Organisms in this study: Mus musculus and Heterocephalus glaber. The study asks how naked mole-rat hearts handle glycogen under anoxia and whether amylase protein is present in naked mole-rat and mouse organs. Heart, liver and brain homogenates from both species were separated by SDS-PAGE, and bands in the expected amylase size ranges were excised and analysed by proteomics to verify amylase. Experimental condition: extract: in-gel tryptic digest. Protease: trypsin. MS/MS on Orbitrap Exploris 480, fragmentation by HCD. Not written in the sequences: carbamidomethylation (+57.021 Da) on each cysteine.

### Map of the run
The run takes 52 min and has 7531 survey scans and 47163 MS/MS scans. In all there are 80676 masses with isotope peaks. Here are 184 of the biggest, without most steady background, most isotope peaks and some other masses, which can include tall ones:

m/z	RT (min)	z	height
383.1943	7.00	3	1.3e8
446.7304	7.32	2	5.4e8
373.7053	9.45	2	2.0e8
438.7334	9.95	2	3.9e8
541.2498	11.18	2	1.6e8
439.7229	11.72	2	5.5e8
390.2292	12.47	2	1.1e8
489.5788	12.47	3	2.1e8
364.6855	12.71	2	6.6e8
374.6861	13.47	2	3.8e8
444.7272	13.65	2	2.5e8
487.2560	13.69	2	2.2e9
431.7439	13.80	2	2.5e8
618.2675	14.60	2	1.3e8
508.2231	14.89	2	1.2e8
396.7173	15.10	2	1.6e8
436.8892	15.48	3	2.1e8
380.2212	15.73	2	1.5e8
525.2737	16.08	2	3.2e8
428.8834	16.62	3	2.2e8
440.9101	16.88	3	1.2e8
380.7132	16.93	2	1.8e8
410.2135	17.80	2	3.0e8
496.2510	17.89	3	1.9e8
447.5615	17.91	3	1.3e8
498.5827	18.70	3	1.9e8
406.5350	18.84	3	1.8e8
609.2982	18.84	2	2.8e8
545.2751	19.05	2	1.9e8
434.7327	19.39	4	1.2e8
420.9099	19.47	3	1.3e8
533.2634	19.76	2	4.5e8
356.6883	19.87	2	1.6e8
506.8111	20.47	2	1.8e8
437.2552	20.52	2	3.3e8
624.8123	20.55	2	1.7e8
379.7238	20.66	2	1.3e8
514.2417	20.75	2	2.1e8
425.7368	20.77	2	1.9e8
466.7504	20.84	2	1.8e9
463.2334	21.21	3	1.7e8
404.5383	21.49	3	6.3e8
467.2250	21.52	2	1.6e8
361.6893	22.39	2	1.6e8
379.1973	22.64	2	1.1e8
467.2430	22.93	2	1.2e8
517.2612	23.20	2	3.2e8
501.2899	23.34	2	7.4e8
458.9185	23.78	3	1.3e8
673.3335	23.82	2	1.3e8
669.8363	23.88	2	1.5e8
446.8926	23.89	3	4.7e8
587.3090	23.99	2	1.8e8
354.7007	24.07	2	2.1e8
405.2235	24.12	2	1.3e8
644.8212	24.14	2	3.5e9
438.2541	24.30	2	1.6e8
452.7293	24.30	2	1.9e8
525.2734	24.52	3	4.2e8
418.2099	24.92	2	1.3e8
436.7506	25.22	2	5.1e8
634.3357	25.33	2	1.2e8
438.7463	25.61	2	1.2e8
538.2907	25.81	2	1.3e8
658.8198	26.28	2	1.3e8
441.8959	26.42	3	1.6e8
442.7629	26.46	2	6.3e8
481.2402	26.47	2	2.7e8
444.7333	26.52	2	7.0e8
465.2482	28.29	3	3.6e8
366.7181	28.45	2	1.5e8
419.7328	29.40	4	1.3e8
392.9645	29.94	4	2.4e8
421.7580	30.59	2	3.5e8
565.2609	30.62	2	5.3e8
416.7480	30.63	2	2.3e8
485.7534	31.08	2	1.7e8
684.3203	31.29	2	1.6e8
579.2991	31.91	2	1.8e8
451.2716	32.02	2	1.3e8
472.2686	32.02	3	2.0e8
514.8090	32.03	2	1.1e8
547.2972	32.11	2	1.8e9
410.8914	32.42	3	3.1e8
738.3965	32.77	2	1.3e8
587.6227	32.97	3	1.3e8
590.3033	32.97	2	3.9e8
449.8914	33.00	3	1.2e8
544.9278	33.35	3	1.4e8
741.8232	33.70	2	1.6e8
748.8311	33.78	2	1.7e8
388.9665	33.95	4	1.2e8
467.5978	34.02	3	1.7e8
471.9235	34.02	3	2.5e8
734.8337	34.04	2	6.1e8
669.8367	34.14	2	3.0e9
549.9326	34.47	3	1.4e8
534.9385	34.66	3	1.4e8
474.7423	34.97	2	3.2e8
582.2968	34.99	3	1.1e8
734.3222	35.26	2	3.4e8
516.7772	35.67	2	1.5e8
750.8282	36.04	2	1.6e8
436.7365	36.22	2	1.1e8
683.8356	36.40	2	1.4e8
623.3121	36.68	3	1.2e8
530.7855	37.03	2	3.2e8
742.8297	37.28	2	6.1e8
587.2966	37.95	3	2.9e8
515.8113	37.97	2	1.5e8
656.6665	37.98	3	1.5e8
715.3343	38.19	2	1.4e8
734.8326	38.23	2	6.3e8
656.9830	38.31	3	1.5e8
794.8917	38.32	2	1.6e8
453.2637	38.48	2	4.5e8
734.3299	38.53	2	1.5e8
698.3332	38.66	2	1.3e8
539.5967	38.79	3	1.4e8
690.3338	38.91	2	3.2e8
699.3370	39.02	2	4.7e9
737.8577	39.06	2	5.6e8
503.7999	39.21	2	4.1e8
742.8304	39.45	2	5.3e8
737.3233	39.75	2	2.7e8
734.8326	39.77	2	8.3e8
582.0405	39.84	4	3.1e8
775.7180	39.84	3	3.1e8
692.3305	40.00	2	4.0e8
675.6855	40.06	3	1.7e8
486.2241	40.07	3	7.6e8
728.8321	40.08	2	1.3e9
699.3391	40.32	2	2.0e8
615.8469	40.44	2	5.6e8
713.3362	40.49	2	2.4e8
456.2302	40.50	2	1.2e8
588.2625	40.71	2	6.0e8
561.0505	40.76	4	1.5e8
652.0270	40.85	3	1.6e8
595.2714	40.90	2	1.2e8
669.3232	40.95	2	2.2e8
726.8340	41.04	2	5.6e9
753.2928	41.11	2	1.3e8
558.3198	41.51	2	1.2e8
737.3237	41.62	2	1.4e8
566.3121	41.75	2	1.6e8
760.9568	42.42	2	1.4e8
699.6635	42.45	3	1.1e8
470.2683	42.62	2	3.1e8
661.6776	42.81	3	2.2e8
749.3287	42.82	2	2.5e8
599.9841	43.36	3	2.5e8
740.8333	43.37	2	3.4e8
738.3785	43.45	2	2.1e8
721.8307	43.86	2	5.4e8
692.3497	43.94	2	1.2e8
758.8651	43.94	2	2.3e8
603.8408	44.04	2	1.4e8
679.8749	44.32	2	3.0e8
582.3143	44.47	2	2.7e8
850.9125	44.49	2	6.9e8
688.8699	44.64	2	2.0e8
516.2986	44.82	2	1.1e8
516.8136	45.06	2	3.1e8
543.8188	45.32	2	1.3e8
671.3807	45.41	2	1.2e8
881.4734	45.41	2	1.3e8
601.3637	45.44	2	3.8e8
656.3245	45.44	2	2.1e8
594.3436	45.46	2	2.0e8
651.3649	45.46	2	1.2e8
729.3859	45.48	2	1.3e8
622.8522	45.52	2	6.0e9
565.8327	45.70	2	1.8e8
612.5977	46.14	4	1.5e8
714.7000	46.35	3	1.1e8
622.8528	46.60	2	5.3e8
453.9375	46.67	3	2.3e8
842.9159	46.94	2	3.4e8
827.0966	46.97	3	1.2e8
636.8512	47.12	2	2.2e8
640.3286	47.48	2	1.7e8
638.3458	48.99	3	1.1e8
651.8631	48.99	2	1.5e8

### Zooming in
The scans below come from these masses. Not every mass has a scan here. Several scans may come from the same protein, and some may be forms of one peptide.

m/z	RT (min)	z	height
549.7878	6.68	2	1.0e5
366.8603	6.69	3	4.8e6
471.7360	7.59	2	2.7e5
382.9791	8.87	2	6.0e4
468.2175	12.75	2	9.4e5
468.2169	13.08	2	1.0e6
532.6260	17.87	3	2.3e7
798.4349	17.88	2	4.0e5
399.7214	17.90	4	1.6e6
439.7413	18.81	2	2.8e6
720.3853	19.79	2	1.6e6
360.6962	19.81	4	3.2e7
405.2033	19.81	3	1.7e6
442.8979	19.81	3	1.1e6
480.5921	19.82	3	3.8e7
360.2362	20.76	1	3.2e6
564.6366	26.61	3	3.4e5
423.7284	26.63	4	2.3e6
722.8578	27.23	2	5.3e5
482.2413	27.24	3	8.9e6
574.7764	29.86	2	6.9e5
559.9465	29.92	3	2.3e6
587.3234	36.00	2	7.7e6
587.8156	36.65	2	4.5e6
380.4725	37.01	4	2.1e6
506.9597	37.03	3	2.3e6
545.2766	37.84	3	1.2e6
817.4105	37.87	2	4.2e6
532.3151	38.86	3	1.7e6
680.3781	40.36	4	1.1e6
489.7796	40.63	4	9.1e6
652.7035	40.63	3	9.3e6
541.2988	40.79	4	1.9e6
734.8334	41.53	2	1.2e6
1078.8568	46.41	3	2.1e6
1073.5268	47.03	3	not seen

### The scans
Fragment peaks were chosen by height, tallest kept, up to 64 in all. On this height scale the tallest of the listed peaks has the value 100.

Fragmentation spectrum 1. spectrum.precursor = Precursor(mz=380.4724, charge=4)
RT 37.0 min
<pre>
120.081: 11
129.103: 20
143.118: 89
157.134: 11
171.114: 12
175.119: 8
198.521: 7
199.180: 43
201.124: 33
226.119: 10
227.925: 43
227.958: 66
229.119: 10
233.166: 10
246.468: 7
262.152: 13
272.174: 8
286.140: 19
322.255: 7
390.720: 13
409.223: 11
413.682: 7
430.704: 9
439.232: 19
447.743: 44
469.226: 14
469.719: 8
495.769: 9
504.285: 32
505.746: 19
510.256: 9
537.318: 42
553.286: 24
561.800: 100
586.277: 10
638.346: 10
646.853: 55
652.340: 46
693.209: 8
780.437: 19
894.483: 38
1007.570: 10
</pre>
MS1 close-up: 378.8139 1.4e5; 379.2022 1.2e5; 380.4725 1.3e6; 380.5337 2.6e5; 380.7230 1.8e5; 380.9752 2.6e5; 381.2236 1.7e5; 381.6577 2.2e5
First choice: IIGIDINKDKFSR
Reliability: 99%
Peaks accounted for: 175.119: y1 +R, 262.152: y2 +S, 409.223: y3 +F, 537.318: y4 +K, 652.340: y5 +D, 780.437: y6 +K, 390.720: y6²⁺, 894.483: y7 +N, 447.743: y7²⁺, 1007.570: y8 +I, 504.285: y8²⁺, 561.800: y9²⁺ +D, 646.853: y11²⁺ +GI, 439.232: y7-NH3²⁺, 495.769: y8-NH3²⁺, 553.286: y9-NH3²⁺, 638.346: y11-NH3²⁺, 199.180: a2, 143.118: int(IG-CO), 171.114: int(IG), 201.124: int(ID-CO), 229.119: int(ID), 286.140: int(GID), 120.081: imm(F)

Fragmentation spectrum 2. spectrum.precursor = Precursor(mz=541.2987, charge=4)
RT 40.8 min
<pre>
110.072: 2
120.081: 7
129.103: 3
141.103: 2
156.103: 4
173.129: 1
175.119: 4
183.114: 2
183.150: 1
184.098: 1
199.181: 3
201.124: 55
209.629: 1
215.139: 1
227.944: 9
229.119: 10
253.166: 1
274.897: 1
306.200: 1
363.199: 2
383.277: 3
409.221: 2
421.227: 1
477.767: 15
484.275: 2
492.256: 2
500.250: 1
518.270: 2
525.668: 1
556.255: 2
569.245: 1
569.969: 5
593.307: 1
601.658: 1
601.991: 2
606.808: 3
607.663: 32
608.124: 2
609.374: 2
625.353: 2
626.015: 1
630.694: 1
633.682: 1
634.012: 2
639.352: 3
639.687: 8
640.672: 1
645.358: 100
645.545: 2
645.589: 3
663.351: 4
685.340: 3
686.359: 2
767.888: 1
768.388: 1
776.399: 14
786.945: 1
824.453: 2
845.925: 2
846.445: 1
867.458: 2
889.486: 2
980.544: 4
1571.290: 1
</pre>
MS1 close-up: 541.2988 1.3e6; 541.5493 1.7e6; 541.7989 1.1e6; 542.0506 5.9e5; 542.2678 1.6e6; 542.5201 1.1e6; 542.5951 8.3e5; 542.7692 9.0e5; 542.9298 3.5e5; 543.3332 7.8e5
First choice: DILLRPELEELRNAHSTR
Reliability: 99%
Peaks accounted for: 175.119: y1 +R, 363.199: y3 +ST, 685.340: y6 +NAH, 421.227: y7²⁺ +R, 477.767: y8²⁺ +L, 606.808: y10²⁺ +EE, 663.351: y11²⁺ +L, 776.399: y13²⁺ +PE, 569.969: y14³⁺ +R, 607.663: y15³⁺ +L, 645.358: y16³⁺ +L, 229.119: b2 +DI, 306.200: b5²⁺ +LLR, 767.888: y13-NH3²⁺, 201.124: a2, 383.277: int(LLR), 110.072: imm(H), 768.388: y13-NH3²⁺ 13C

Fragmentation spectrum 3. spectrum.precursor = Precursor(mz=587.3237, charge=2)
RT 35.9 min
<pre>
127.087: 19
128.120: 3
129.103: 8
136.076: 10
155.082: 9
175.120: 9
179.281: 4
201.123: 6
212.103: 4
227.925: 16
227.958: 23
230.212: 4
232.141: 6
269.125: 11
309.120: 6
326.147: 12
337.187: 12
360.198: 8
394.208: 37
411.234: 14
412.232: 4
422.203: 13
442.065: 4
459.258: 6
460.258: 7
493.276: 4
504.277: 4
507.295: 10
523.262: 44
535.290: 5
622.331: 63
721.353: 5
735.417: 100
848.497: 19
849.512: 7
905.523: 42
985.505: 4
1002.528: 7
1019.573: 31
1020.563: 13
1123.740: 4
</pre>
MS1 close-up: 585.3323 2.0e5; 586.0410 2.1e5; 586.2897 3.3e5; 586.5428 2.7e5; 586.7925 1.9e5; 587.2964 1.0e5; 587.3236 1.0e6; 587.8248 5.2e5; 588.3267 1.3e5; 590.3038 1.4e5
First choice: GPNGLLVYQGR
Reliability: 99%
Peaks accounted for: 175.120: y1 +R, 232.141: y2 +G, 360.198: y3 +Q, 523.262: y4 +Y, 622.331: y5 +V, 735.417: y6 +L, 848.497: y7 +L, 905.523: y8 +G, 1019.573: y9 +N, 155.082: b2 +GP, 269.125: b3 +N, 326.147: b4 +G, 1002.528: y9-NH3, 309.120: b4-NH3, 422.203: b5-NH3, 535.290: b6-NH3, 127.087: a2, 212.103: int(PN), 136.076: imm(Y)

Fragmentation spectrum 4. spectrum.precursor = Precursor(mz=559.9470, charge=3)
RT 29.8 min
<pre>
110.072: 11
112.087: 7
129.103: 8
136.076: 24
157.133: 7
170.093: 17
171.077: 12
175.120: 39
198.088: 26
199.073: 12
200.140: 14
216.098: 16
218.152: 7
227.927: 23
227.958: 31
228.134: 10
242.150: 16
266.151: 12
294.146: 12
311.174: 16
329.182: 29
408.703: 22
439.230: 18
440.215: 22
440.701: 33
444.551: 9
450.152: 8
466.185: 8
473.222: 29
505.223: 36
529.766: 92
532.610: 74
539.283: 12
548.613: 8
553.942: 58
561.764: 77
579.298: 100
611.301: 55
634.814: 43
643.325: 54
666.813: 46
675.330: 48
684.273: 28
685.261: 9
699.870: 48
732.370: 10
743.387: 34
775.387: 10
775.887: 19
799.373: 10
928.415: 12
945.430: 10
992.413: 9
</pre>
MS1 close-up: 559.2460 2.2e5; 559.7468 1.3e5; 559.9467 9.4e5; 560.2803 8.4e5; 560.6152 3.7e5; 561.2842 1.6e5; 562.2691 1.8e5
First choice: QSLQVIESAM[Oxidation]ERDR
Reliability: 99%
Peaks accounted for: 175.120: y1 +R, 440.701: y7²⁺, 505.223: y8²⁺ +E, 561.764: y9²⁺ +I, 611.301: y10²⁺ +V, 675.330: y11²⁺ +Q, 775.387: y13²⁺ +SL, 216.098: b2 +QS, 329.182: b3 +L, 408.703: y7-CH4SO²⁺, 992.413: y8-NH3, 473.222: y8-CH4SO²⁺, 529.766: y9-CH4SO²⁺, 579.298: y10-CH4SO²⁺, 643.325: y11-CH4SO²⁺, 666.813: y11-NH3²⁺, 743.387: y13-CH4SO²⁺, 198.088: b2-H2O, 199.073: b2-NH3, 311.174: b3-H2O, 439.230: b4-H2O, 440.215: b4-NH3, 539.283: b5-NH3, 553.942: parent-H2O³⁺, 200.140: int(QV-CO), 228.134: int(QV), 242.150: int(LQ), 112.087: imm(R-NH3)

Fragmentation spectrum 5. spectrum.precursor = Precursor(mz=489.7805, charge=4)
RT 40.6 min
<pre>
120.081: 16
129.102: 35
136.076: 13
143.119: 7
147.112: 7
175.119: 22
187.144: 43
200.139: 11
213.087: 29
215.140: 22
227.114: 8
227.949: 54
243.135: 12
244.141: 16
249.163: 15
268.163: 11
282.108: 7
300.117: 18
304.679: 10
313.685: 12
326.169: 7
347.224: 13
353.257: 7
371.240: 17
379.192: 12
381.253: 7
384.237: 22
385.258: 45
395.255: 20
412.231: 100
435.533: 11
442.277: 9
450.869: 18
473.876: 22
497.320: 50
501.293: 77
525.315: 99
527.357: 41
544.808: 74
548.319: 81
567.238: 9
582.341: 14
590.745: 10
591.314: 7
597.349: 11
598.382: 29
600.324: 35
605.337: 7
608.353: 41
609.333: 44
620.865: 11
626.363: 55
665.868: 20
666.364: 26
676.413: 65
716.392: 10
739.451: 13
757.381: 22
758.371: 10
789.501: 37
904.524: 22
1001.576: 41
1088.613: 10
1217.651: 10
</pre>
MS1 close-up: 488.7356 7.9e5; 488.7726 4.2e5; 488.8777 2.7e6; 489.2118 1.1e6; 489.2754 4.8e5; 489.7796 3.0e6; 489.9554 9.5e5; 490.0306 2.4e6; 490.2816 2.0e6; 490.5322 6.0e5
First choice: SRPAITLESPDIKYPLR
Reliability: 99%
Peaks accounted for: 175.119: y1 +R, 385.258: y3 +PL, 548.319: y4 +Y, 676.413: y5 +K, 789.501: y6 +I, 395.255: y6²⁺, 904.524: y7 +D, 1001.576: y8 +P, 501.293: y8²⁺, 1088.613: y9 +S, 544.808: y9²⁺, 1217.651: y10 +E, 609.333: y10²⁺, 665.868: y11²⁺ +L, 716.392: y12²⁺ +T, 244.141: b2 +SR, 412.231: b4 +PA, 525.315: b5 +I, 626.363: b6 +T, 313.685: b6²⁺, 739.451: b7 +L, 600.324: y10-H2O²⁺, 227.114: b2-NH3, 608.353: b6-H2O, 304.679: b6-H2O²⁺, 497.320: a5, 187.144: int(IT-CO), 213.087: int(PD), 215.140: int(IT), 243.135: int(LE), 282.108: int(SPD-H2O), 300.117: int(SPD), 326.169: int(PDI), 136.076: imm(Y), 666.364: y11²⁺ 13C
Probably co-isolated: NIRVNCLAPGLIK (3+), giving 147.112: y1, 384.237: b3, 527.357: y5, 597.349: b5, 757.381: b6

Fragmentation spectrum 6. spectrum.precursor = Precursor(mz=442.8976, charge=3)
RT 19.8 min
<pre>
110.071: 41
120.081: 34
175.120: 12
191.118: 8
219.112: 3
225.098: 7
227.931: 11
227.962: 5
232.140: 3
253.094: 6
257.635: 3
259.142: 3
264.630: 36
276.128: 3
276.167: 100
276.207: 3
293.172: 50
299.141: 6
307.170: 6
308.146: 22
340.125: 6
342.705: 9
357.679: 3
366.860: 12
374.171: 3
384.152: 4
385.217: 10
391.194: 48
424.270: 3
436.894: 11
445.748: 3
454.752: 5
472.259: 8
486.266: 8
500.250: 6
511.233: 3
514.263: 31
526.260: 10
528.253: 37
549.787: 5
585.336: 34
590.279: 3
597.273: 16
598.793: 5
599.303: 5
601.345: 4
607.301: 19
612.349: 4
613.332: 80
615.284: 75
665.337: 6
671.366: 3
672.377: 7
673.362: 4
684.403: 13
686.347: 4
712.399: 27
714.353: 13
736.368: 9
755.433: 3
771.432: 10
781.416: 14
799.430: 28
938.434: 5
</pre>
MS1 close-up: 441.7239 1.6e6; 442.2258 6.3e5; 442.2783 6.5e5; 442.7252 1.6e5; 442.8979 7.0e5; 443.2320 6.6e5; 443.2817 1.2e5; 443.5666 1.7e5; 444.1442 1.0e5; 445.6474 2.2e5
First choice: IDREVVSHDTR
Reliability: 99%
Peaks accounted for: 175.120: y1 +R, 276.167: y2 +T, 391.194: y3 +D, 528.253: y4 +H, 264.630: y4²⁺, 615.284: y5 +S, 308.146: y5²⁺, 714.353: y6 +V, 357.679: y6²⁺, 549.787: y9²⁺ +REV, 366.860: y9³⁺, 607.301: y10²⁺ +D, 385.217: b3 +IDR, 514.263: b4 +E, 257.635: b4²⁺, 613.332: b5 +V, 307.170: b5²⁺, 712.399: b6 +V, 799.430: b7 +S, 526.260: b9²⁺ +HD, 259.142: y2-NH3, 374.171: y3-NH3, 597.273: y5-H2O, 299.141: y5-H2O²⁺, 598.793: y10-NH3²⁺, 781.416: b7-H2O, 486.266: a4, 585.336: a5, 684.403: a6, 771.432: a7, 436.894: parent-H2O³⁺, 225.098: int(SH), 253.094: int(HD), 340.125: int(SHD), 500.250: int(DREV), 110.071: imm(H)

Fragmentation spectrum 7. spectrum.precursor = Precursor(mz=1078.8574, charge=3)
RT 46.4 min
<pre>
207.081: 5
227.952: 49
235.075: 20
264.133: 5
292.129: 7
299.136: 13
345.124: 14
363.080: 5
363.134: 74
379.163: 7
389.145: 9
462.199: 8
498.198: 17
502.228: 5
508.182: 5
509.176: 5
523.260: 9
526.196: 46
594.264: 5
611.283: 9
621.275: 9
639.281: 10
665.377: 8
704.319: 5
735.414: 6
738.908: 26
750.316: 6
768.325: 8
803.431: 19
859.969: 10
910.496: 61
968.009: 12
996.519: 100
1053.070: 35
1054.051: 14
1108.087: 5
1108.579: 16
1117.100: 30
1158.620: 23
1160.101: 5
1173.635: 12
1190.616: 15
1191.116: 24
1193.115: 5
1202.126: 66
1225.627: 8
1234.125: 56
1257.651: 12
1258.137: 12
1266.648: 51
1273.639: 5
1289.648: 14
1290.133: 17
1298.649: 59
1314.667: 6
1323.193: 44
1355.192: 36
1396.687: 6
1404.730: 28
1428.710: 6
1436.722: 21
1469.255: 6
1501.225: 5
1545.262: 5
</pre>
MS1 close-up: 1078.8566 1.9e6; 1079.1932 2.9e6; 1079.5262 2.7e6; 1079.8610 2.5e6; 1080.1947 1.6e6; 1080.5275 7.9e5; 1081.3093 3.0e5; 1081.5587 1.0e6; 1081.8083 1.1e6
First choice: M[Oxidation]SQYLESM[Oxidation]QIGDTIEFRGPNGLLVYQGR
Reliability: 99%
Peaks accounted for: 523.260: y4, 735.414: y6 +LV, 1173.635: y11, 665.377: y12²⁺ +R, 738.908: y13²⁺ +F, 803.431: y14²⁺ +E, 859.969: y15²⁺ +I, 910.496: y16²⁺ +T, 968.009: y17²⁺ +D, 996.519: y18²⁺ +G, 1053.070: y19²⁺ +I, 1117.100: y20²⁺ +Q, 1190.616: y21²⁺ +M[Oxidation], 1234.125: y22²⁺ +S, 1298.649: y23²⁺ +E, 1355.192: y24²⁺ +L, 1436.722: y25²⁺ +Y, 235.075: b2 +M[Oxidation]S, 363.134: b3 +Q, 526.196: b4 +Y, 639.281: b5 +L, 768.325: b6 +E, 1108.087: y20-H2O²⁺, 1108.579: y20-NH3²⁺, 1202.126: y22-CH4SO²⁺, 1266.648: y23-CH4SO²⁺, 1289.648: y23-H2O²⁺, 1290.133: y23-NH3²⁺, 1323.193: y24-CH4SO²⁺, 1404.730: y25-CH4SO²⁺, 299.136: b3-CH4SO, 345.124: b3-H2O, 462.199: b4-CH4SO, 508.182: b4-H2O, 509.176: b4-NH3, 621.275: b5-H2O, 750.316: b6-H2O, 207.081: a2, 611.283: a5, 264.133: int(QY-CO), 292.129: int(QY), 379.163: int(SQY), 1191.116: y21²⁺ 13C

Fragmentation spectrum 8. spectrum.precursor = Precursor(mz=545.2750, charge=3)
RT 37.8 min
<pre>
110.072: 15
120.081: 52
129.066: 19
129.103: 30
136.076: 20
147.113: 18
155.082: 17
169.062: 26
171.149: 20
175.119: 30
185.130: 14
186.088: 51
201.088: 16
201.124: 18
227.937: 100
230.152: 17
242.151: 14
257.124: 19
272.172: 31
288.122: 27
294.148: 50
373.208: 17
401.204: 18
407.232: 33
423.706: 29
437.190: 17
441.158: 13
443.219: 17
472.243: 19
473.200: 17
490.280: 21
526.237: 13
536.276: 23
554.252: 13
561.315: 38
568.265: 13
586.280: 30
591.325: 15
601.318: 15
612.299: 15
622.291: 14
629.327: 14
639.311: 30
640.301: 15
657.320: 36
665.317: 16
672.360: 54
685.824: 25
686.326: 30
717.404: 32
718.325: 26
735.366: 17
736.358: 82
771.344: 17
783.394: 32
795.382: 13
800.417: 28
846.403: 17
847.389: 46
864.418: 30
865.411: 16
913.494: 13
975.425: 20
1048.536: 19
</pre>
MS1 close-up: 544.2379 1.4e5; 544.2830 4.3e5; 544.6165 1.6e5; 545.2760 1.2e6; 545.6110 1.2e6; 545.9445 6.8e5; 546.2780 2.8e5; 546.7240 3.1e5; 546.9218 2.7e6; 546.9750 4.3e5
First choice: GQATDIAIQAEEIM[Oxidation]K
Reliability: 99%
Peaks accounted for: 147.113: y1 +K, 294.148: y2 +M[Oxidation], 407.232: y3 +I, 536.276: y4 +E, 665.317: y5 +E, 736.358: y6 +A, 864.418: y7 +Q, 1048.536: y9 +AI, 186.088: b2 +GQ, 257.124: b3 +A, 473.200: b5 +TD, 586.280: b6 +I, 657.320: b7 +A, 129.103: y1-H2O, 230.152: y2-CH4SO, 601.318: y5-CH4SO, 672.360: y6-CH4SO, 800.417: y7-CH4SO, 846.403: y7-H2O, 847.389: y7-NH3, 423.706: y7-H2O²⁺, 913.494: y8-CH4SO, 169.062: b2-NH3, 639.311: b7-H2O, 640.301: b7-NH3, 629.327: a7, 288.122: int(ATD), 401.204: int(ATDI)

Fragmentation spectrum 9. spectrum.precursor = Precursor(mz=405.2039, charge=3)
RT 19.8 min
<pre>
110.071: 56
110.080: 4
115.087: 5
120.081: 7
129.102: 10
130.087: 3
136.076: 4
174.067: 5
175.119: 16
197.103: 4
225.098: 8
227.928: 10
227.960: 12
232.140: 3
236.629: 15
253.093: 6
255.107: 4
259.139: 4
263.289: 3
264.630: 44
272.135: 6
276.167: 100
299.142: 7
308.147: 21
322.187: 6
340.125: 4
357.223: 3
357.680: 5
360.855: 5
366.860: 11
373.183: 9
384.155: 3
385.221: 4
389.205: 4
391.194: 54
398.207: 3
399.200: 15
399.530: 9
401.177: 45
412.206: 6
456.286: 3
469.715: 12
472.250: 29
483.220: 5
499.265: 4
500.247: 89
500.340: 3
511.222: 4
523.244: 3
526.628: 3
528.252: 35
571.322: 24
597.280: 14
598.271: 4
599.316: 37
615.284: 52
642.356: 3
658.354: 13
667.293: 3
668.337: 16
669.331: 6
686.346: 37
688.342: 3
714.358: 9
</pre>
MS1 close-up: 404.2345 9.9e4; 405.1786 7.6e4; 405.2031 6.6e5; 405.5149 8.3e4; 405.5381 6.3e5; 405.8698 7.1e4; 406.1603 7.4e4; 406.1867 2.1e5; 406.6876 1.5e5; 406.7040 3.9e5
Against scan 6, the neutral mass is about 113.08 Da lighter. The two peak together, so the shorter may have broken off the longer in the ion source. Shared peaks include that scan's y3, y4, y4²⁺, y5, y5²⁺, y6, y6²⁺ and y9³⁺. Moved by the same mass: that scan's b3 to 272.135 (b2 here), b4 to 401.177 (b3 here), b5 to 500.247 (b4 here), b6 to 599.316 (b5 here), b7 to 686.346 (b6 here).
First choice: DREVVSHDTR
Reliability: 99%
Peaks accounted for: 175.119: y1 +R, 276.167: y2 +T, 391.194: y3 +D, 528.252: y4 +H, 264.630: y4²⁺, 615.284: y5 +S, 308.147: y5²⁺, 714.358: y6 +V, 357.680: y6²⁺, 366.860: y9³⁺ +REV, 272.135: b2 +DR, 401.177: b3 +E, 500.247: b4 +V, 599.316: b5 +V, 686.346: b6 +S, 412.206: b7²⁺ +H, 469.715: b8²⁺ +D, 259.139: y2-NH3, 511.222: y4-NH3, 597.280: y5-H2O, 299.142: y5-H2O²⁺, 398.207: y7-H2O²⁺, 255.107: b2-NH3, 384.155: b3-NH3, 483.220: b4-NH3, 668.337: b6-H2O, 373.183: a3, 472.250: a4, 571.322: a5, 658.354: a6, 399.200: parent-H2O³⁺, 399.530: parent-NH3³⁺, 197.103: int(SH-CO), 225.098: int(SH), 253.093: int(HD), 340.125: int(SHD), 385.221: int(REV), 110.071: imm(H)

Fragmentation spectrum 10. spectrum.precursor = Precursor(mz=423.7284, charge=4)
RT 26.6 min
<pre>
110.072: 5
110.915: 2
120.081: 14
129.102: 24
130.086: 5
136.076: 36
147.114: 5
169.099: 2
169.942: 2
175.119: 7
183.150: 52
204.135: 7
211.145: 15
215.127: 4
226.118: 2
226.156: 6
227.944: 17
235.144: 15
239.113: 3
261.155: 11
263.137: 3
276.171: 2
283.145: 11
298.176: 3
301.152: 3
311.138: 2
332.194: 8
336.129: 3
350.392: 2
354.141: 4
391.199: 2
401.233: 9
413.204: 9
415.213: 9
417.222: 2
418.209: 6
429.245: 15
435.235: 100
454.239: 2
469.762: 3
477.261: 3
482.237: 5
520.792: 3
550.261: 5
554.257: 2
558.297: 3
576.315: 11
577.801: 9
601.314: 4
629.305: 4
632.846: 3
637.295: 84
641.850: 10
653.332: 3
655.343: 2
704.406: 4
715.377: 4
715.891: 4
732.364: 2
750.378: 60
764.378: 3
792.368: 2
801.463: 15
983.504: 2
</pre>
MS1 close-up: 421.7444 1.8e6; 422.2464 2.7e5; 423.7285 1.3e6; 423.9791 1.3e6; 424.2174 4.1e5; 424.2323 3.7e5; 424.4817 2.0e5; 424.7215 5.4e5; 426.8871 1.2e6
First choice: VYFKDTHPKFPAGGK
Reliability: 99%
Peaks accounted for: 147.114: y1 +K, 204.135: y2 +G, 261.155: y3 +G, 332.194: y4 +A, 429.245: y5 +P, 215.127: y5²⁺, 576.315: y6 +F, 704.406: y7 +K, 801.463: y8 +P, 401.233: y8²⁺, 469.762: y9²⁺ +H, 577.801: y11²⁺ +DT, 641.850: y12²⁺ +K, 715.377: y13²⁺ +F, 477.261: y13³⁺, 263.137: b2 +VY, 653.332: b5 +FKD, 454.239: b11³⁺, 129.102: y1-H2O, 130.086: y1-NH3, 632.846: y12-H2O²⁺, 764.378: b14-H2O²⁺, 235.144: a2, 226.118: int(PAG), 336.129: int(DTH-H2O), 354.141: int(DTH), 391.199: int(FKD), 482.237: int(KDTH), 110.072: imm(H), 120.081: imm(F), 136.076: imm(Y)

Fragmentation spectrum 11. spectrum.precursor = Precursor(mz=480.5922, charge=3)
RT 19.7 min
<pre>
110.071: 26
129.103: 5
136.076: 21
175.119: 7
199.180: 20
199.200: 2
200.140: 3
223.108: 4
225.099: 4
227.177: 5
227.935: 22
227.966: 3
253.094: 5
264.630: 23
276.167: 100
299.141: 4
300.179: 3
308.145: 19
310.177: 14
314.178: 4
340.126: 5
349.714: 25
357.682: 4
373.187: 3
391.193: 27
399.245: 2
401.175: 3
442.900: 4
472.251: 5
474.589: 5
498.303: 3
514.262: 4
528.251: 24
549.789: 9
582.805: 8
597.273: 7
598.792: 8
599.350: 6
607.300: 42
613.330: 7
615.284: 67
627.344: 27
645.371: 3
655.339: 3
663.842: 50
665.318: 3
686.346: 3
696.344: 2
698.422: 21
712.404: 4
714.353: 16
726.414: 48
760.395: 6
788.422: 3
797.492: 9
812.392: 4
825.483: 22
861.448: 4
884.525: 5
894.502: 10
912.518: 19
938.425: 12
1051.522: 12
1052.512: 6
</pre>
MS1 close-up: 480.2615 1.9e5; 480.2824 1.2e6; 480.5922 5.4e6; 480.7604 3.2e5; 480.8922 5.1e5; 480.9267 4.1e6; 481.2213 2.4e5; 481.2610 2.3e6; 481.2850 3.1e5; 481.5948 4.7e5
Relative to scan 6, this peptide measures about 113.08 Da heavier. The two peak together, so the shorter may have broken off the longer in the ion source. Shared peaks include that scan's y4, y4²⁺, y5, y5²⁺, y6, y6²⁺, y9²⁺ and y10²⁺. Moved by the same mass, divided by the ion's charge: that scan's b3 to 498.303 (b4 here), b4 to 627.344 (b5 here), b4²⁺ to 314.178 (b5²⁺ here), b5 to 726.414 (b6 here), b6 to 825.483 (b7 here).
First choice: LIDREVVSHDTR
Reliability: 99%
Peaks accounted for: 175.119: y1 +R, 276.167: y2 +T, 391.193: y3 +D, 528.251: y4 +H, 264.630: y4²⁺, 615.284: y5 +S, 308.145: y5²⁺, 714.353: y6 +V, 357.682: y6²⁺, 549.789: y9²⁺ +REV, 607.300: y10²⁺ +D, 663.842: y11²⁺ +I, 442.900: y11³⁺, 227.177: b2 +LI, 498.303: b4 +DR, 627.344: b5 +E, 314.178: b5²⁺, 726.414: b6 +V, 825.483: b7 +V, 912.518: b8 +S, 582.805: b10²⁺ +HD, 373.187: y3-H2O, 597.273: y5-H2O, 299.141: y5-H2O²⁺, 696.344: y6-H2O, 598.792: y10-NH3²⁺, 894.502: b8-H2O, 199.180: a2, 599.350: a5, 698.422: a6, 797.492: a7, 884.525: a8, 474.589: parent-H2O³⁺, 225.099: int(SH), 253.094: int(HD), 340.126: int(SHD), 401.175: int(DRE), 514.262: int(IDRE), 110.071: imm(H)

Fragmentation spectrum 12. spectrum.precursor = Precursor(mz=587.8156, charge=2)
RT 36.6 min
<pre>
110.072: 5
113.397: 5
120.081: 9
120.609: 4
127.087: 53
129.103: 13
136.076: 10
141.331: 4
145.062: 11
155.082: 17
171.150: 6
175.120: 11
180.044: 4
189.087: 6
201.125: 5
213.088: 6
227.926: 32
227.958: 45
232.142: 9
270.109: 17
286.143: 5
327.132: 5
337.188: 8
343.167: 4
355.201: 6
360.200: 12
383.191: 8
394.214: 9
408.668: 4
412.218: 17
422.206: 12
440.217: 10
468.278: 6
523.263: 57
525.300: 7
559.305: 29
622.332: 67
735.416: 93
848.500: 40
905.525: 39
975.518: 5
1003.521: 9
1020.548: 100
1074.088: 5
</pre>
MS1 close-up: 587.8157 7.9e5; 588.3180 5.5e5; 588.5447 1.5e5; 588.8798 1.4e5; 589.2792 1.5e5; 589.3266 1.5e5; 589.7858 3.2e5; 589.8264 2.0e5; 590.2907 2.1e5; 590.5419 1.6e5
Against scan 3, this peptide measures about 0.98 Da heavier. The peaks in common include that scan's y1, y2, y3, y4, y5, y6, y7 and y8. Moved by the same mass: scan 3's b3 to 270.109, b4 to 327.132, y9 to 1020.548.
First choice: GPN[Deamidated]GLLVYQGR
Reliability: 99%
Peaks accounted for: 175.120: y1 +R, 232.142: y2 +G, 360.200: y3 +Q, 523.263: y4 +Y, 622.332: y5 +V, 735.416: y6 +L, 848.500: y7 +L, 905.525: y8 +G, 1020.548: y9 +N[Deamidated], 559.305: y10²⁺ +P, 155.082: b2 +GP, 270.109: b3 +N[Deamidated], 327.132: b4 +G, 440.217: b5 +L, 1003.521: y9-NH3, 422.206: b5-H2O, 127.087: a2, 412.218: a5, 213.088: int(PN[Deamidated]), 383.191: int(PN[Deamidated]GL), 136.076: imm(Y)

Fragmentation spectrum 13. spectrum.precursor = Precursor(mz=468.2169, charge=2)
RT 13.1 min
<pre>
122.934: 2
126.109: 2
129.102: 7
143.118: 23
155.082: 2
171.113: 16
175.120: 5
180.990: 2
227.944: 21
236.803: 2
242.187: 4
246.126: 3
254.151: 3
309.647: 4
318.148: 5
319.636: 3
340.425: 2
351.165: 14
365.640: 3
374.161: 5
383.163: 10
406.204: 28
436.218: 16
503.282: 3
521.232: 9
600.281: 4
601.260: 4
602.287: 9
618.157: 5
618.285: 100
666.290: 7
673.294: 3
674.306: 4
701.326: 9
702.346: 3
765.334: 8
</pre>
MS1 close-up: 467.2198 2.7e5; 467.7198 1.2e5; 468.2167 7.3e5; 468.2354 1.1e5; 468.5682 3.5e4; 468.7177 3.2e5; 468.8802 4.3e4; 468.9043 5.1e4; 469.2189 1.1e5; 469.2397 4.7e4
First choice: GLM[Oxidation]PDGSSR
Reliability: 99%
Peaks accounted for: 175.120: y1 +R, 406.204: y4 +GSS, 521.232: y5 +D, 618.285: y6 +P, 309.647: y6²⁺, 383.163: y7²⁺ +M[Oxidation], 171.113: b2 +GL, 318.148: b3 +M[Oxidation], 600.281: y6-H2O, 601.260: y6-NH3, 701.326: y7-CH4SO, 351.165: y7-CH4SO²⁺, 374.161: y7-H2O²⁺, 254.151: b3-CH4SO, 143.118: a2, 436.218: parent-CH4SO²⁺

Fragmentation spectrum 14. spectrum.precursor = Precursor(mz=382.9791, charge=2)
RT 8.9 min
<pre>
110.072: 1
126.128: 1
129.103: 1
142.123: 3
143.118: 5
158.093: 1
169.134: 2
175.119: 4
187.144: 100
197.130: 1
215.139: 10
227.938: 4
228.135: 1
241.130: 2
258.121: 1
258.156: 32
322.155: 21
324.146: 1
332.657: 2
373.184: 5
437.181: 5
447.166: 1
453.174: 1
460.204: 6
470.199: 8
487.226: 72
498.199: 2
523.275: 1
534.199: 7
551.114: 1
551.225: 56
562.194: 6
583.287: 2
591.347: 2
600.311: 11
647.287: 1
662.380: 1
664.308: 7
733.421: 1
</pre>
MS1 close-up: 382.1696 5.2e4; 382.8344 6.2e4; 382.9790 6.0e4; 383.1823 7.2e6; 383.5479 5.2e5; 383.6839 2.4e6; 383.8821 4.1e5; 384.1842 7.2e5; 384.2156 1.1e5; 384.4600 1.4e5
First choice: unassigned

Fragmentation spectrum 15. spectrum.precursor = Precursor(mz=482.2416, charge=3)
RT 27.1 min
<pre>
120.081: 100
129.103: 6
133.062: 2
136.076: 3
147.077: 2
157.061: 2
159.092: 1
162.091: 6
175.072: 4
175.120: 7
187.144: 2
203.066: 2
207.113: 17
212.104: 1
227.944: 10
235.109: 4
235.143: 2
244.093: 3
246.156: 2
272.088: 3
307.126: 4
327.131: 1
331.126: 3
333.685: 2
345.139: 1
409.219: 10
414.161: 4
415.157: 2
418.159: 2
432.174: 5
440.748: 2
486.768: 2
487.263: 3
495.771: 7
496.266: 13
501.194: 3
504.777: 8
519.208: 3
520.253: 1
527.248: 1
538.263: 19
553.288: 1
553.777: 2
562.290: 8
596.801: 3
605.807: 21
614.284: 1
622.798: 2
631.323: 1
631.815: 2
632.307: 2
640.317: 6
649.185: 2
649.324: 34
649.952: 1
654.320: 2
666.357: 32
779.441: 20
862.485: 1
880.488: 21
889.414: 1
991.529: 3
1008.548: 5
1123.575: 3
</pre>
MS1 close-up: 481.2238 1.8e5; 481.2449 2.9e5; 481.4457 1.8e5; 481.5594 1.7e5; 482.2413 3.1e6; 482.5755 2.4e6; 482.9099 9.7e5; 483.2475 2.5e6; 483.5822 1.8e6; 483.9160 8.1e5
First choice: FSSDRTITQYAR
Reliability: 90%
Peaks accounted for: 175.120: y1 +R, 246.156: y2 +A, 409.219: y3 +Y, 1008.548: y8, 504.777: y8²⁺, 1123.575: y9 +D, 562.290: y9²⁺, 605.807: y10²⁺ +S, 649.324: y11²⁺ +S, 235.109: b2 +FS, 520.253: y4-NH3, 991.529: y8-NH3, 495.771: y8-H2O²⁺, 496.266: y8-NH3²⁺, 553.288: y9-H2O²⁺, 553.777: y9-NH3²⁺, 596.801: y10-H2O²⁺, 640.317: y11-H2O²⁺, 207.113: a2, 147.077: int(SS-CO), 157.061: int(SS-H2O), 175.072: int(SS), 203.066: int(SD), 120.081: imm(F), 136.076: imm(Y)

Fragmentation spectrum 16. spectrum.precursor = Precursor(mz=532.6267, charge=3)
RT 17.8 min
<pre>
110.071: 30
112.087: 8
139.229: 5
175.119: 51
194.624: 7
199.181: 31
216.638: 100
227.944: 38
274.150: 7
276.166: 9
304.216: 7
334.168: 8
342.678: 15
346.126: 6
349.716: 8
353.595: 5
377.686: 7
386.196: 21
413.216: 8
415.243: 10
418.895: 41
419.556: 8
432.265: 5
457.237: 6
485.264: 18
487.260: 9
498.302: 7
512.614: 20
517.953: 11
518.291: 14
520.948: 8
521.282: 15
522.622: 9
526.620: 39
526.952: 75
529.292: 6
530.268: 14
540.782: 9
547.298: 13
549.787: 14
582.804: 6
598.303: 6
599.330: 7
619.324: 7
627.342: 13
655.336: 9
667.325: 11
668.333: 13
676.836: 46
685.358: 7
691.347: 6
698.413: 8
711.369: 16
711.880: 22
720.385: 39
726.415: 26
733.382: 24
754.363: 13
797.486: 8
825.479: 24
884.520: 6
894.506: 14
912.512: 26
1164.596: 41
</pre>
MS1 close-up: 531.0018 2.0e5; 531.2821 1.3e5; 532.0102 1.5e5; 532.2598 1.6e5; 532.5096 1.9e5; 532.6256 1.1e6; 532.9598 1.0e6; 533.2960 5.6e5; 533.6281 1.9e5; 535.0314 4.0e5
Relative to scan 11, this peptide measures about 156.10 Da heavier. Shared peaks include scan 11's b4, b5, b6, b7, b8, b10²⁺ and y1. Moved by the same mass, divided by the ion's charge: that scan's y2 to 432.265 (y3 here), y3 to 547.298 (y4 here), y4²⁺ to 342.678 (y5²⁺ here), y5²⁺ to 386.196 (y6²⁺ here), y10²⁺ to 685.358 (y11²⁺ here).
First choice: LIDREVVSHDTRR
Reliability: 99%
Peaks accounted for: 175.119: y1 +R, 432.265: y3 +TR, 216.638: y3²⁺, 547.298: y4 +D, 274.150: y4²⁺, 342.678: y5²⁺ +H, 386.196: y6²⁺ +S, 485.264: y8²⁺ +VV, 549.787: y9²⁺ +E, 418.895: y10³⁺ +R, 685.358: y11²⁺ +D, 457.237: y11³⁺, 498.302: b4, 627.342: b5 +E, 726.415: b6 +V, 825.479: b7 +V, 912.512: b8 +S, 1164.596: b10 +HD, 582.804: b10²⁺, 711.369: b12²⁺ +TR, 415.243: y3-NH3, 529.292: y4-H2O, 530.268: y4-NH3, 667.325: y5-NH3, 334.168: y5-NH3²⁺, 754.363: y6-NH3, 377.686: y6-NH3²⁺, 540.782: y9-H2O²⁺, 619.324: y10-NH3²⁺, 676.836: y11-NH3²⁺, 733.382: y12-NH3²⁺, 894.506: b8-H2O, 199.181: a2, 698.413: a6, 797.486: a7, 884.520: a8, 526.620: parent-H2O³⁺, 526.952: parent-NH3³⁺, 110.071: imm(H), 112.087: imm(R-NH3)

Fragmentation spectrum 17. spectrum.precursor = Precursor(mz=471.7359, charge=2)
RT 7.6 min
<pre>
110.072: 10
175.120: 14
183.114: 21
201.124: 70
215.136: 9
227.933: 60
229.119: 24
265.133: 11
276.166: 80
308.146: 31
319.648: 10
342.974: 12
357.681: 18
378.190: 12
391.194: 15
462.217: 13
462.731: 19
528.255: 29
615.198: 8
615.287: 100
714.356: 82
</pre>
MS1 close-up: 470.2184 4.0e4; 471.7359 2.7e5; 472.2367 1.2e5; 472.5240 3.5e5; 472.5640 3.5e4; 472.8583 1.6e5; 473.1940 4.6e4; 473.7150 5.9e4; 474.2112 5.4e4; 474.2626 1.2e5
Compared with scan 9, the neutral mass is about 271.13 Da lighter. The peaks in common include scan 9's y1, y2, y3, y4, y5, y5²⁺, y6 and y6²⁺. Shifted by that mass: that scan's b4 to 229.119 (b2 here).
First choice: EVVSHDTR
Reliability: 99%
Peaks accounted for: 175.120: y1 +R, 276.166: y2 +T, 391.194: y3 +D, 528.255: y4 +H, 615.287: y5 +S, 308.146: y5²⁺, 714.356: y6 +V, 357.681: y6²⁺, 229.119: b2 +EV, 201.124: a2, 462.731: parent-H2O²⁺, 110.072: imm(H)

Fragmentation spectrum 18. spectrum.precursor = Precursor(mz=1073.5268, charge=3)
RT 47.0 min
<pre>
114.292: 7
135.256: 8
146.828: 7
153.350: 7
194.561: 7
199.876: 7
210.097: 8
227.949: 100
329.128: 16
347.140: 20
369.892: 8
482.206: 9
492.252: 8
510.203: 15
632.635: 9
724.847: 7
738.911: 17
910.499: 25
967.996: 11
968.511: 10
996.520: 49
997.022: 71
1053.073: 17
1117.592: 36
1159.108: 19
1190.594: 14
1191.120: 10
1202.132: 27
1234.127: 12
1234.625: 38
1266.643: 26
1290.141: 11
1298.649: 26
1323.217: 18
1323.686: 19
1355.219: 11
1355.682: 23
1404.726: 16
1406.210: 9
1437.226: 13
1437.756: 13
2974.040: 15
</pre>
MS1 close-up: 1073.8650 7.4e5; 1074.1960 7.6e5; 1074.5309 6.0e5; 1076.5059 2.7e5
Compared with scan 7, this peptide measures about 15.99 Da lighter. Shared peaks include that scan's y13²⁺, y16²⁺, y18²⁺, y19²⁺, y22²⁺ and y23²⁺. Moved by the same mass: that scan's b3 to 347.140, b4 to 510.203.
First choice: MSQYLESM[Oxidation]QIGDTIEFRGPNGLLVYQGR
Reliability: 90%
Peaks accounted for: 738.911: y13²⁺, 910.499: y16²⁺ +TIE, 996.520: y18²⁺ +GD, 1053.073: y19²⁺ +I, 1234.127: y22²⁺ +SM[Oxidation]Q, 1298.649: y23²⁺ +E, 347.140: b3 +MSQ, 510.203: b4 +Y, 1202.132: y22-CH4SO²⁺, 1266.643: y23-CH4SO²⁺, 329.128: b3-H2O, 482.206: a4, 997.022: y18²⁺ 13C

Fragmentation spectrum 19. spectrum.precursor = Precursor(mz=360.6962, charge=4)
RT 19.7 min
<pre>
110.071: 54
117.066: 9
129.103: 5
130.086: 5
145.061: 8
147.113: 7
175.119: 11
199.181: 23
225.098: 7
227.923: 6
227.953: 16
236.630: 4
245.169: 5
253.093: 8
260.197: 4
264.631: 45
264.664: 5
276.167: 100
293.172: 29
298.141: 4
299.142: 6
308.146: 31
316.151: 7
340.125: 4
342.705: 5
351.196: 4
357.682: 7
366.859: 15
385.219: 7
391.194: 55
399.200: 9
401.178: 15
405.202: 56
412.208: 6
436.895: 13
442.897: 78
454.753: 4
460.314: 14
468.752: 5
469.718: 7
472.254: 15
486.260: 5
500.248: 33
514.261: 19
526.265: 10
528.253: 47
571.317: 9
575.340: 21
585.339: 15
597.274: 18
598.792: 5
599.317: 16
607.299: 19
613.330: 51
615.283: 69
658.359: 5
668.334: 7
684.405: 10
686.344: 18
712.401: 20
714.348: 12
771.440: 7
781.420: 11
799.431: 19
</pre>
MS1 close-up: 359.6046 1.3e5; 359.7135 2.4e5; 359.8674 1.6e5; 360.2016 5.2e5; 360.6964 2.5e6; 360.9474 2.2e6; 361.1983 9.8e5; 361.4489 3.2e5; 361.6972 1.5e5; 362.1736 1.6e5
The same neutral mass as scan 11, in a different charge state and at about the same time. Recurring here: that scan's y4, y4²⁺, y5, y5²⁺, y6, y6²⁺, y10²⁺ and y11³⁺.
First choice: LIDREVVSHDTR
Reliability: 99%
Peaks accounted for: 175.119: y1 +R, 276.167: y2 +T, 391.194: y3 +D, 528.253: y4 +H, 264.631: y4²⁺, 615.283: y5 +S, 308.146: y5²⁺, 714.348: y6 +V, 357.682: y6²⁺, 366.859: y9³⁺ +REV, 607.299: y10²⁺ +D, 405.202: y10³⁺, 442.897: y11³⁺ +I, 597.274: y5-H2O, 299.142: y5-H2O²⁺, 598.792: y10-NH3²⁺, 199.181: a2, 225.098: int(SH), 253.093: int(HD), 340.125: int(SHD), 385.219: int(IDR), 401.178: int(DRE), 500.248: int(DREV), 514.261: int(IDRE), 110.071: imm(H)

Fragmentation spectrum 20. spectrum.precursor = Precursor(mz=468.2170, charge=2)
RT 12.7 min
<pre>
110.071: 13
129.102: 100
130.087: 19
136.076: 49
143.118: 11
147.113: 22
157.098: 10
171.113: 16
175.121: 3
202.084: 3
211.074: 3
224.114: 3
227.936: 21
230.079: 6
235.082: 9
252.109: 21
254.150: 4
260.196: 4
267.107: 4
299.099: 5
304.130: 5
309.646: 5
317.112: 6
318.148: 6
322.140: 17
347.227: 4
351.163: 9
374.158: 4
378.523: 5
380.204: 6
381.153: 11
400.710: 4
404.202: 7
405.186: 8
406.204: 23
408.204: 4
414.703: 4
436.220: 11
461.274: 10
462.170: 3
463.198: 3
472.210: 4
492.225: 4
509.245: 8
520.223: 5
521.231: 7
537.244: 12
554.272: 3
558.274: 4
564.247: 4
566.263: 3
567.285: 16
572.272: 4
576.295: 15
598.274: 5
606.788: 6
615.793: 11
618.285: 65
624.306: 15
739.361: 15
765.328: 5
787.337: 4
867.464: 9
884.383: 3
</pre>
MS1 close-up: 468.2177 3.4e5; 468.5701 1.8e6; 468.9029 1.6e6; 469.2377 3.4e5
Same precursor as scan 13 and at about the same time. Shared peaks include that scan's b2, b3, y1, y4, y5, y6 and y6²⁺.
First choice: GLM[Oxidation]PDGSSR
Reliability: 99%
Peaks accounted for: 175.121: y1 +R, 406.204: y4 +GSS, 521.231: y5 +D, 618.285: y6 +P, 309.646: y6²⁺, 171.113: b2 +GL, 318.148: b3 +M[Oxidation], 374.158: y7-H2O²⁺, 254.150: b3-CH4SO, 143.118: a2, 436.220: parent-CH4SO²⁺

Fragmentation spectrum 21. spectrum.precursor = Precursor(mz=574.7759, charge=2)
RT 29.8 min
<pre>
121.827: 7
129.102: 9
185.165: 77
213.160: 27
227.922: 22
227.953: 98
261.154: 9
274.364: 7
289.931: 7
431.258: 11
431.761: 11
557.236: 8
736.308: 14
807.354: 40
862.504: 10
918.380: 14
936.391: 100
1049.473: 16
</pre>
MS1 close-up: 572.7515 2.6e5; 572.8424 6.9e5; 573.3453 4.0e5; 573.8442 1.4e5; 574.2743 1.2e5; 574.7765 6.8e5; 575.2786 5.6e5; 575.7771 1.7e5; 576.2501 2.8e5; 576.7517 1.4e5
First choice: VLSENPMACK
Reliability: 60%
Peaks accounted for: 936.391: y8, 1049.473: y9 +L, 213.160: b2 +VL, 129.102: y1-H2O, 918.380: y8-H2O, 185.165: a2

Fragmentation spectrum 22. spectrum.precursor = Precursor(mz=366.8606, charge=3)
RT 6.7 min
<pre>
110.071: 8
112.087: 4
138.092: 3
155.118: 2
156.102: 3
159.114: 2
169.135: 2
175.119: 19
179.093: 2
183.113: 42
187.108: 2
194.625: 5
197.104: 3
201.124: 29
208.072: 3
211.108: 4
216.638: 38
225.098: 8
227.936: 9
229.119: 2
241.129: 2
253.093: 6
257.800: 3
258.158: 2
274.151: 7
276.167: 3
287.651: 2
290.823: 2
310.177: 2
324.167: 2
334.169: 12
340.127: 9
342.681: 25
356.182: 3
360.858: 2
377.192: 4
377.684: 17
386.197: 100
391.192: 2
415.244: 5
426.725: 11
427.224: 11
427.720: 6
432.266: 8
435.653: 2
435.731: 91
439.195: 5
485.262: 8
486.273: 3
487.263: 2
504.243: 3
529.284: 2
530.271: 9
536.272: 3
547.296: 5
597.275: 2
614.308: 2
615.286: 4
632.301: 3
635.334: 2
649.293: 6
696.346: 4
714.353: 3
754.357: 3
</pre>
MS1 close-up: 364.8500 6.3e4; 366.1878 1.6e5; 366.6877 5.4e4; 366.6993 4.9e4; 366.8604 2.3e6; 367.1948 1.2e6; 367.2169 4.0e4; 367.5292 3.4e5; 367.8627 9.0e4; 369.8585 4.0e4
Relative to scan 17, this peptide measures about 156.10 Da heavier. Recurring here: scan 17's b2 and y1. Moved by the same mass, divided by the ion's charge: scan 17's y2 to 432.266 (y3 here), y3 to 547.296 (y4 here), y5²⁺ to 386.197 (y6²⁺ here), y6²⁺ to 435.731 (y7²⁺ here).
First choice: EVVSHDTRR
Reliability: 99%
Peaks accounted for: 175.119: y1 +R, 432.266: y3 +TR, 216.638: y3²⁺, 547.296: y4 +D, 274.151: y4²⁺, 342.681: y5²⁺ +H, 386.197: y6²⁺ +S, 257.800: y6³⁺, 435.731: y7²⁺ +V, 290.823: y7³⁺, 485.262: y8²⁺ +V, 229.119: b2 +EV, 415.244: y3-NH3, 529.284: y4-H2O, 530.271: y4-NH3, 334.169: y5-NH3²⁺, 754.357: y6-NH3, 377.192: y6-H2O²⁺, 377.684: y6-NH3²⁺, 426.725: y7-H2O²⁺, 211.108: b2-H2O, 310.177: b3-H2O, 649.293: b6-H2O, 201.124: a2, 360.858: parent-H2O³⁺, 159.114: int(VS-CO), 187.108: int(VS), 197.104: int(SH-CO), 225.098: int(SH), 253.093: int(HD), 258.158: int(TR), 324.167: int(VSH), 340.127: int(SHD), 439.195: int(VSHD), 110.071: imm(H), 112.087: imm(R-NH3), 427.224: y7-H2O²⁺ 13C

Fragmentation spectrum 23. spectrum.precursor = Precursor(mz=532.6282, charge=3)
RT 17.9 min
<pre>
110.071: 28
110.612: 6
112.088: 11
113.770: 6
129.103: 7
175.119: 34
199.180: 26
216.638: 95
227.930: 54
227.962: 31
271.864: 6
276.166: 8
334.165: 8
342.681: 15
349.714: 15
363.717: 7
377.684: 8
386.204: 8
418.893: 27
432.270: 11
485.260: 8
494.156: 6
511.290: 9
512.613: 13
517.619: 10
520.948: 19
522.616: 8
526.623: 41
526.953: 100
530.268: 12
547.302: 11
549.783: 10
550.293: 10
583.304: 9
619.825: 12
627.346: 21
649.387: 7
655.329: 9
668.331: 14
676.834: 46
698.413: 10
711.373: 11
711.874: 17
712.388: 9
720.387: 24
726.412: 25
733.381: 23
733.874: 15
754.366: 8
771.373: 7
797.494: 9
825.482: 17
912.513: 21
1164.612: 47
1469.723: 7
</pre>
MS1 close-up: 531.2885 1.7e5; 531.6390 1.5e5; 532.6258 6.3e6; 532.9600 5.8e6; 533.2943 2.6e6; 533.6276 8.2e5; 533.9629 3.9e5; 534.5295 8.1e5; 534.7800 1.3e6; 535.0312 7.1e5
Same precursor as scan 16 and at about the same time. Recurring here: that scan's y3, y3²⁺, y4, y5²⁺, y6²⁺, y8²⁺, y9²⁺ and y10³⁺.
First choice: LIDREVVSHDTRR
Reliability: 99%
Peaks accounted for: 175.119: y1 +R, 432.270: y3 +TR, 216.638: y3²⁺, 547.302: y4 +D, 342.681: y5²⁺ +H, 771.373: y6 +S, 386.204: y6²⁺, 485.260: y8²⁺ +VV, 549.783: y9²⁺ +E, 418.893: y10³⁺ +R, 627.346: b5, 726.412: b6 +V, 363.717: b6²⁺, 825.482: b7 +V, 912.513: b8 +S, 1164.612: b10 +HD, 711.373: b12²⁺ +TR, 530.268: y4-NH3, 334.165: y5-NH3²⁺, 754.366: y6-NH3, 377.684: y6-NH3²⁺, 676.834: y11-NH3²⁺, 733.381: y12-NH3²⁺, 199.180: a2, 797.494: a7, 526.623: parent-H2O³⁺, 526.953: parent-NH3³⁺, 110.071: imm(H), 112.088: imm(R-NH3), 711.874: b12²⁺ 13C

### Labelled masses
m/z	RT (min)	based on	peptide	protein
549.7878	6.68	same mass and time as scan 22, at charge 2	EVVSHDTRR	CYB5R3
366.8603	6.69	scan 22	EVVSHDTRR	CYB5R3
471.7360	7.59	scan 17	EVVSHDTR	CYB5R3
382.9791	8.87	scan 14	unknown	-
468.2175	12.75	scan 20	GLM[Oxidation]PDGSSR	ADH5
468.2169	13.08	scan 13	GLM[Oxidation]PDGSSR	ADH5
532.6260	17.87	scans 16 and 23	LIDREVVSHDTRR	CYB5R3
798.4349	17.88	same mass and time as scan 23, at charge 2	LIDREVVSHDTRR	CYB5R3
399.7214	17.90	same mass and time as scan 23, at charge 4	LIDREVVSHDTRR	CYB5R3
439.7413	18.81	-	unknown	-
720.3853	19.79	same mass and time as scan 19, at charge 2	LIDREVVSHDTR	CYB5R3
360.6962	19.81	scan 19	LIDREVVSHDTR	CYB5R3
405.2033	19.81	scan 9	DREVVSHDTR	CYB5R3
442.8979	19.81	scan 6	IDREVVSHDTR	CYB5R3
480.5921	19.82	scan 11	LIDREVVSHDTR	CYB5R3
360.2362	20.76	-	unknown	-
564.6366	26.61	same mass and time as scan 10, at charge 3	VYFKDTHPKFPAGGK	CYB5R3
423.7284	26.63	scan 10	VYFKDTHPKFPAGGK	CYB5R3
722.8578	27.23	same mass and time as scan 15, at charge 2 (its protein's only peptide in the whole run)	FSSDRTITQYAR	PYGM (rests on one peptide)
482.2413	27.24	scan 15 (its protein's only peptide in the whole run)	FSSDRTITQYAR	PYGM (rests on one peptide)
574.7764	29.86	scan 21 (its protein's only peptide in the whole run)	VLSENPMACK (uncertain)	Trank1, if the peptide is right (rests on one peptide)
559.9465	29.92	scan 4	QSLQVIESAM[Oxidation]ERDR	Clpp
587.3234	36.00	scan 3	GPNGLLVYQGR	CYB5R3
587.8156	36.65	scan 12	GPN[Deamidated]GLLVYQGR	CYB5R3
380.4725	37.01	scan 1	IIGIDINKDKFSR	ADH5
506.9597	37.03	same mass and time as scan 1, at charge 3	IIGIDINKDKFSR	ADH5
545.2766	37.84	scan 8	GQATDIAIQAEEIM[Oxidation]K	Clpp
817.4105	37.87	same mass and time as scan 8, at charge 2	GQATDIAIQAEEIM[Oxidation]K	Clpp
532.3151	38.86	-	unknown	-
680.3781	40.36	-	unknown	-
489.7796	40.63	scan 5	SRPAITLESPDIKYPLR	CYB5R3
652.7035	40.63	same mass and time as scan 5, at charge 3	SRPAITLESPDIKYPLR	CYB5R3
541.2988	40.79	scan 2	DILLRPELEELRNAHSTR	CYB5R3
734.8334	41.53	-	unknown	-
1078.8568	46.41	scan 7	M[Oxidation]SQYLESM[Oxidation]QIGDTIEFRGPNGLLVYQGR	CYB5R3
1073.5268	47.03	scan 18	MSQYLESM[Oxidation]QIGDTIEFRGPNGLLVYQGR	CYB5R3

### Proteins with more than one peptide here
- Scans 1, 13 and 20: 2 peptides of S-(hydroxymethyl)glutathione dehydrogenase (ADH5, G5AYP9, Heterocephalus glaber). These scans cover residues 121-129 and 219-231 of its 374 residues.
- Scans 2, 3, 5, 6, 7, 9, 10, 11, 12, 16, 17, 18, 19, 22 and 23: 11 peptides of NADH-cytochrome b5 reductase (CYB5R3, A0A0P6JL70, Heterocephalus glaber). These scans cover residues 30-59, 112-154 and 215-232 of its 301 residues.
- Scans 4 and 8: 2 peptides of ATP-dependent Clp protease proteolytic subunit, mitochondrial (Clpp, O88696, Mus musculus). These scans cover residues 182-196 and 211-224 of its 272 residues.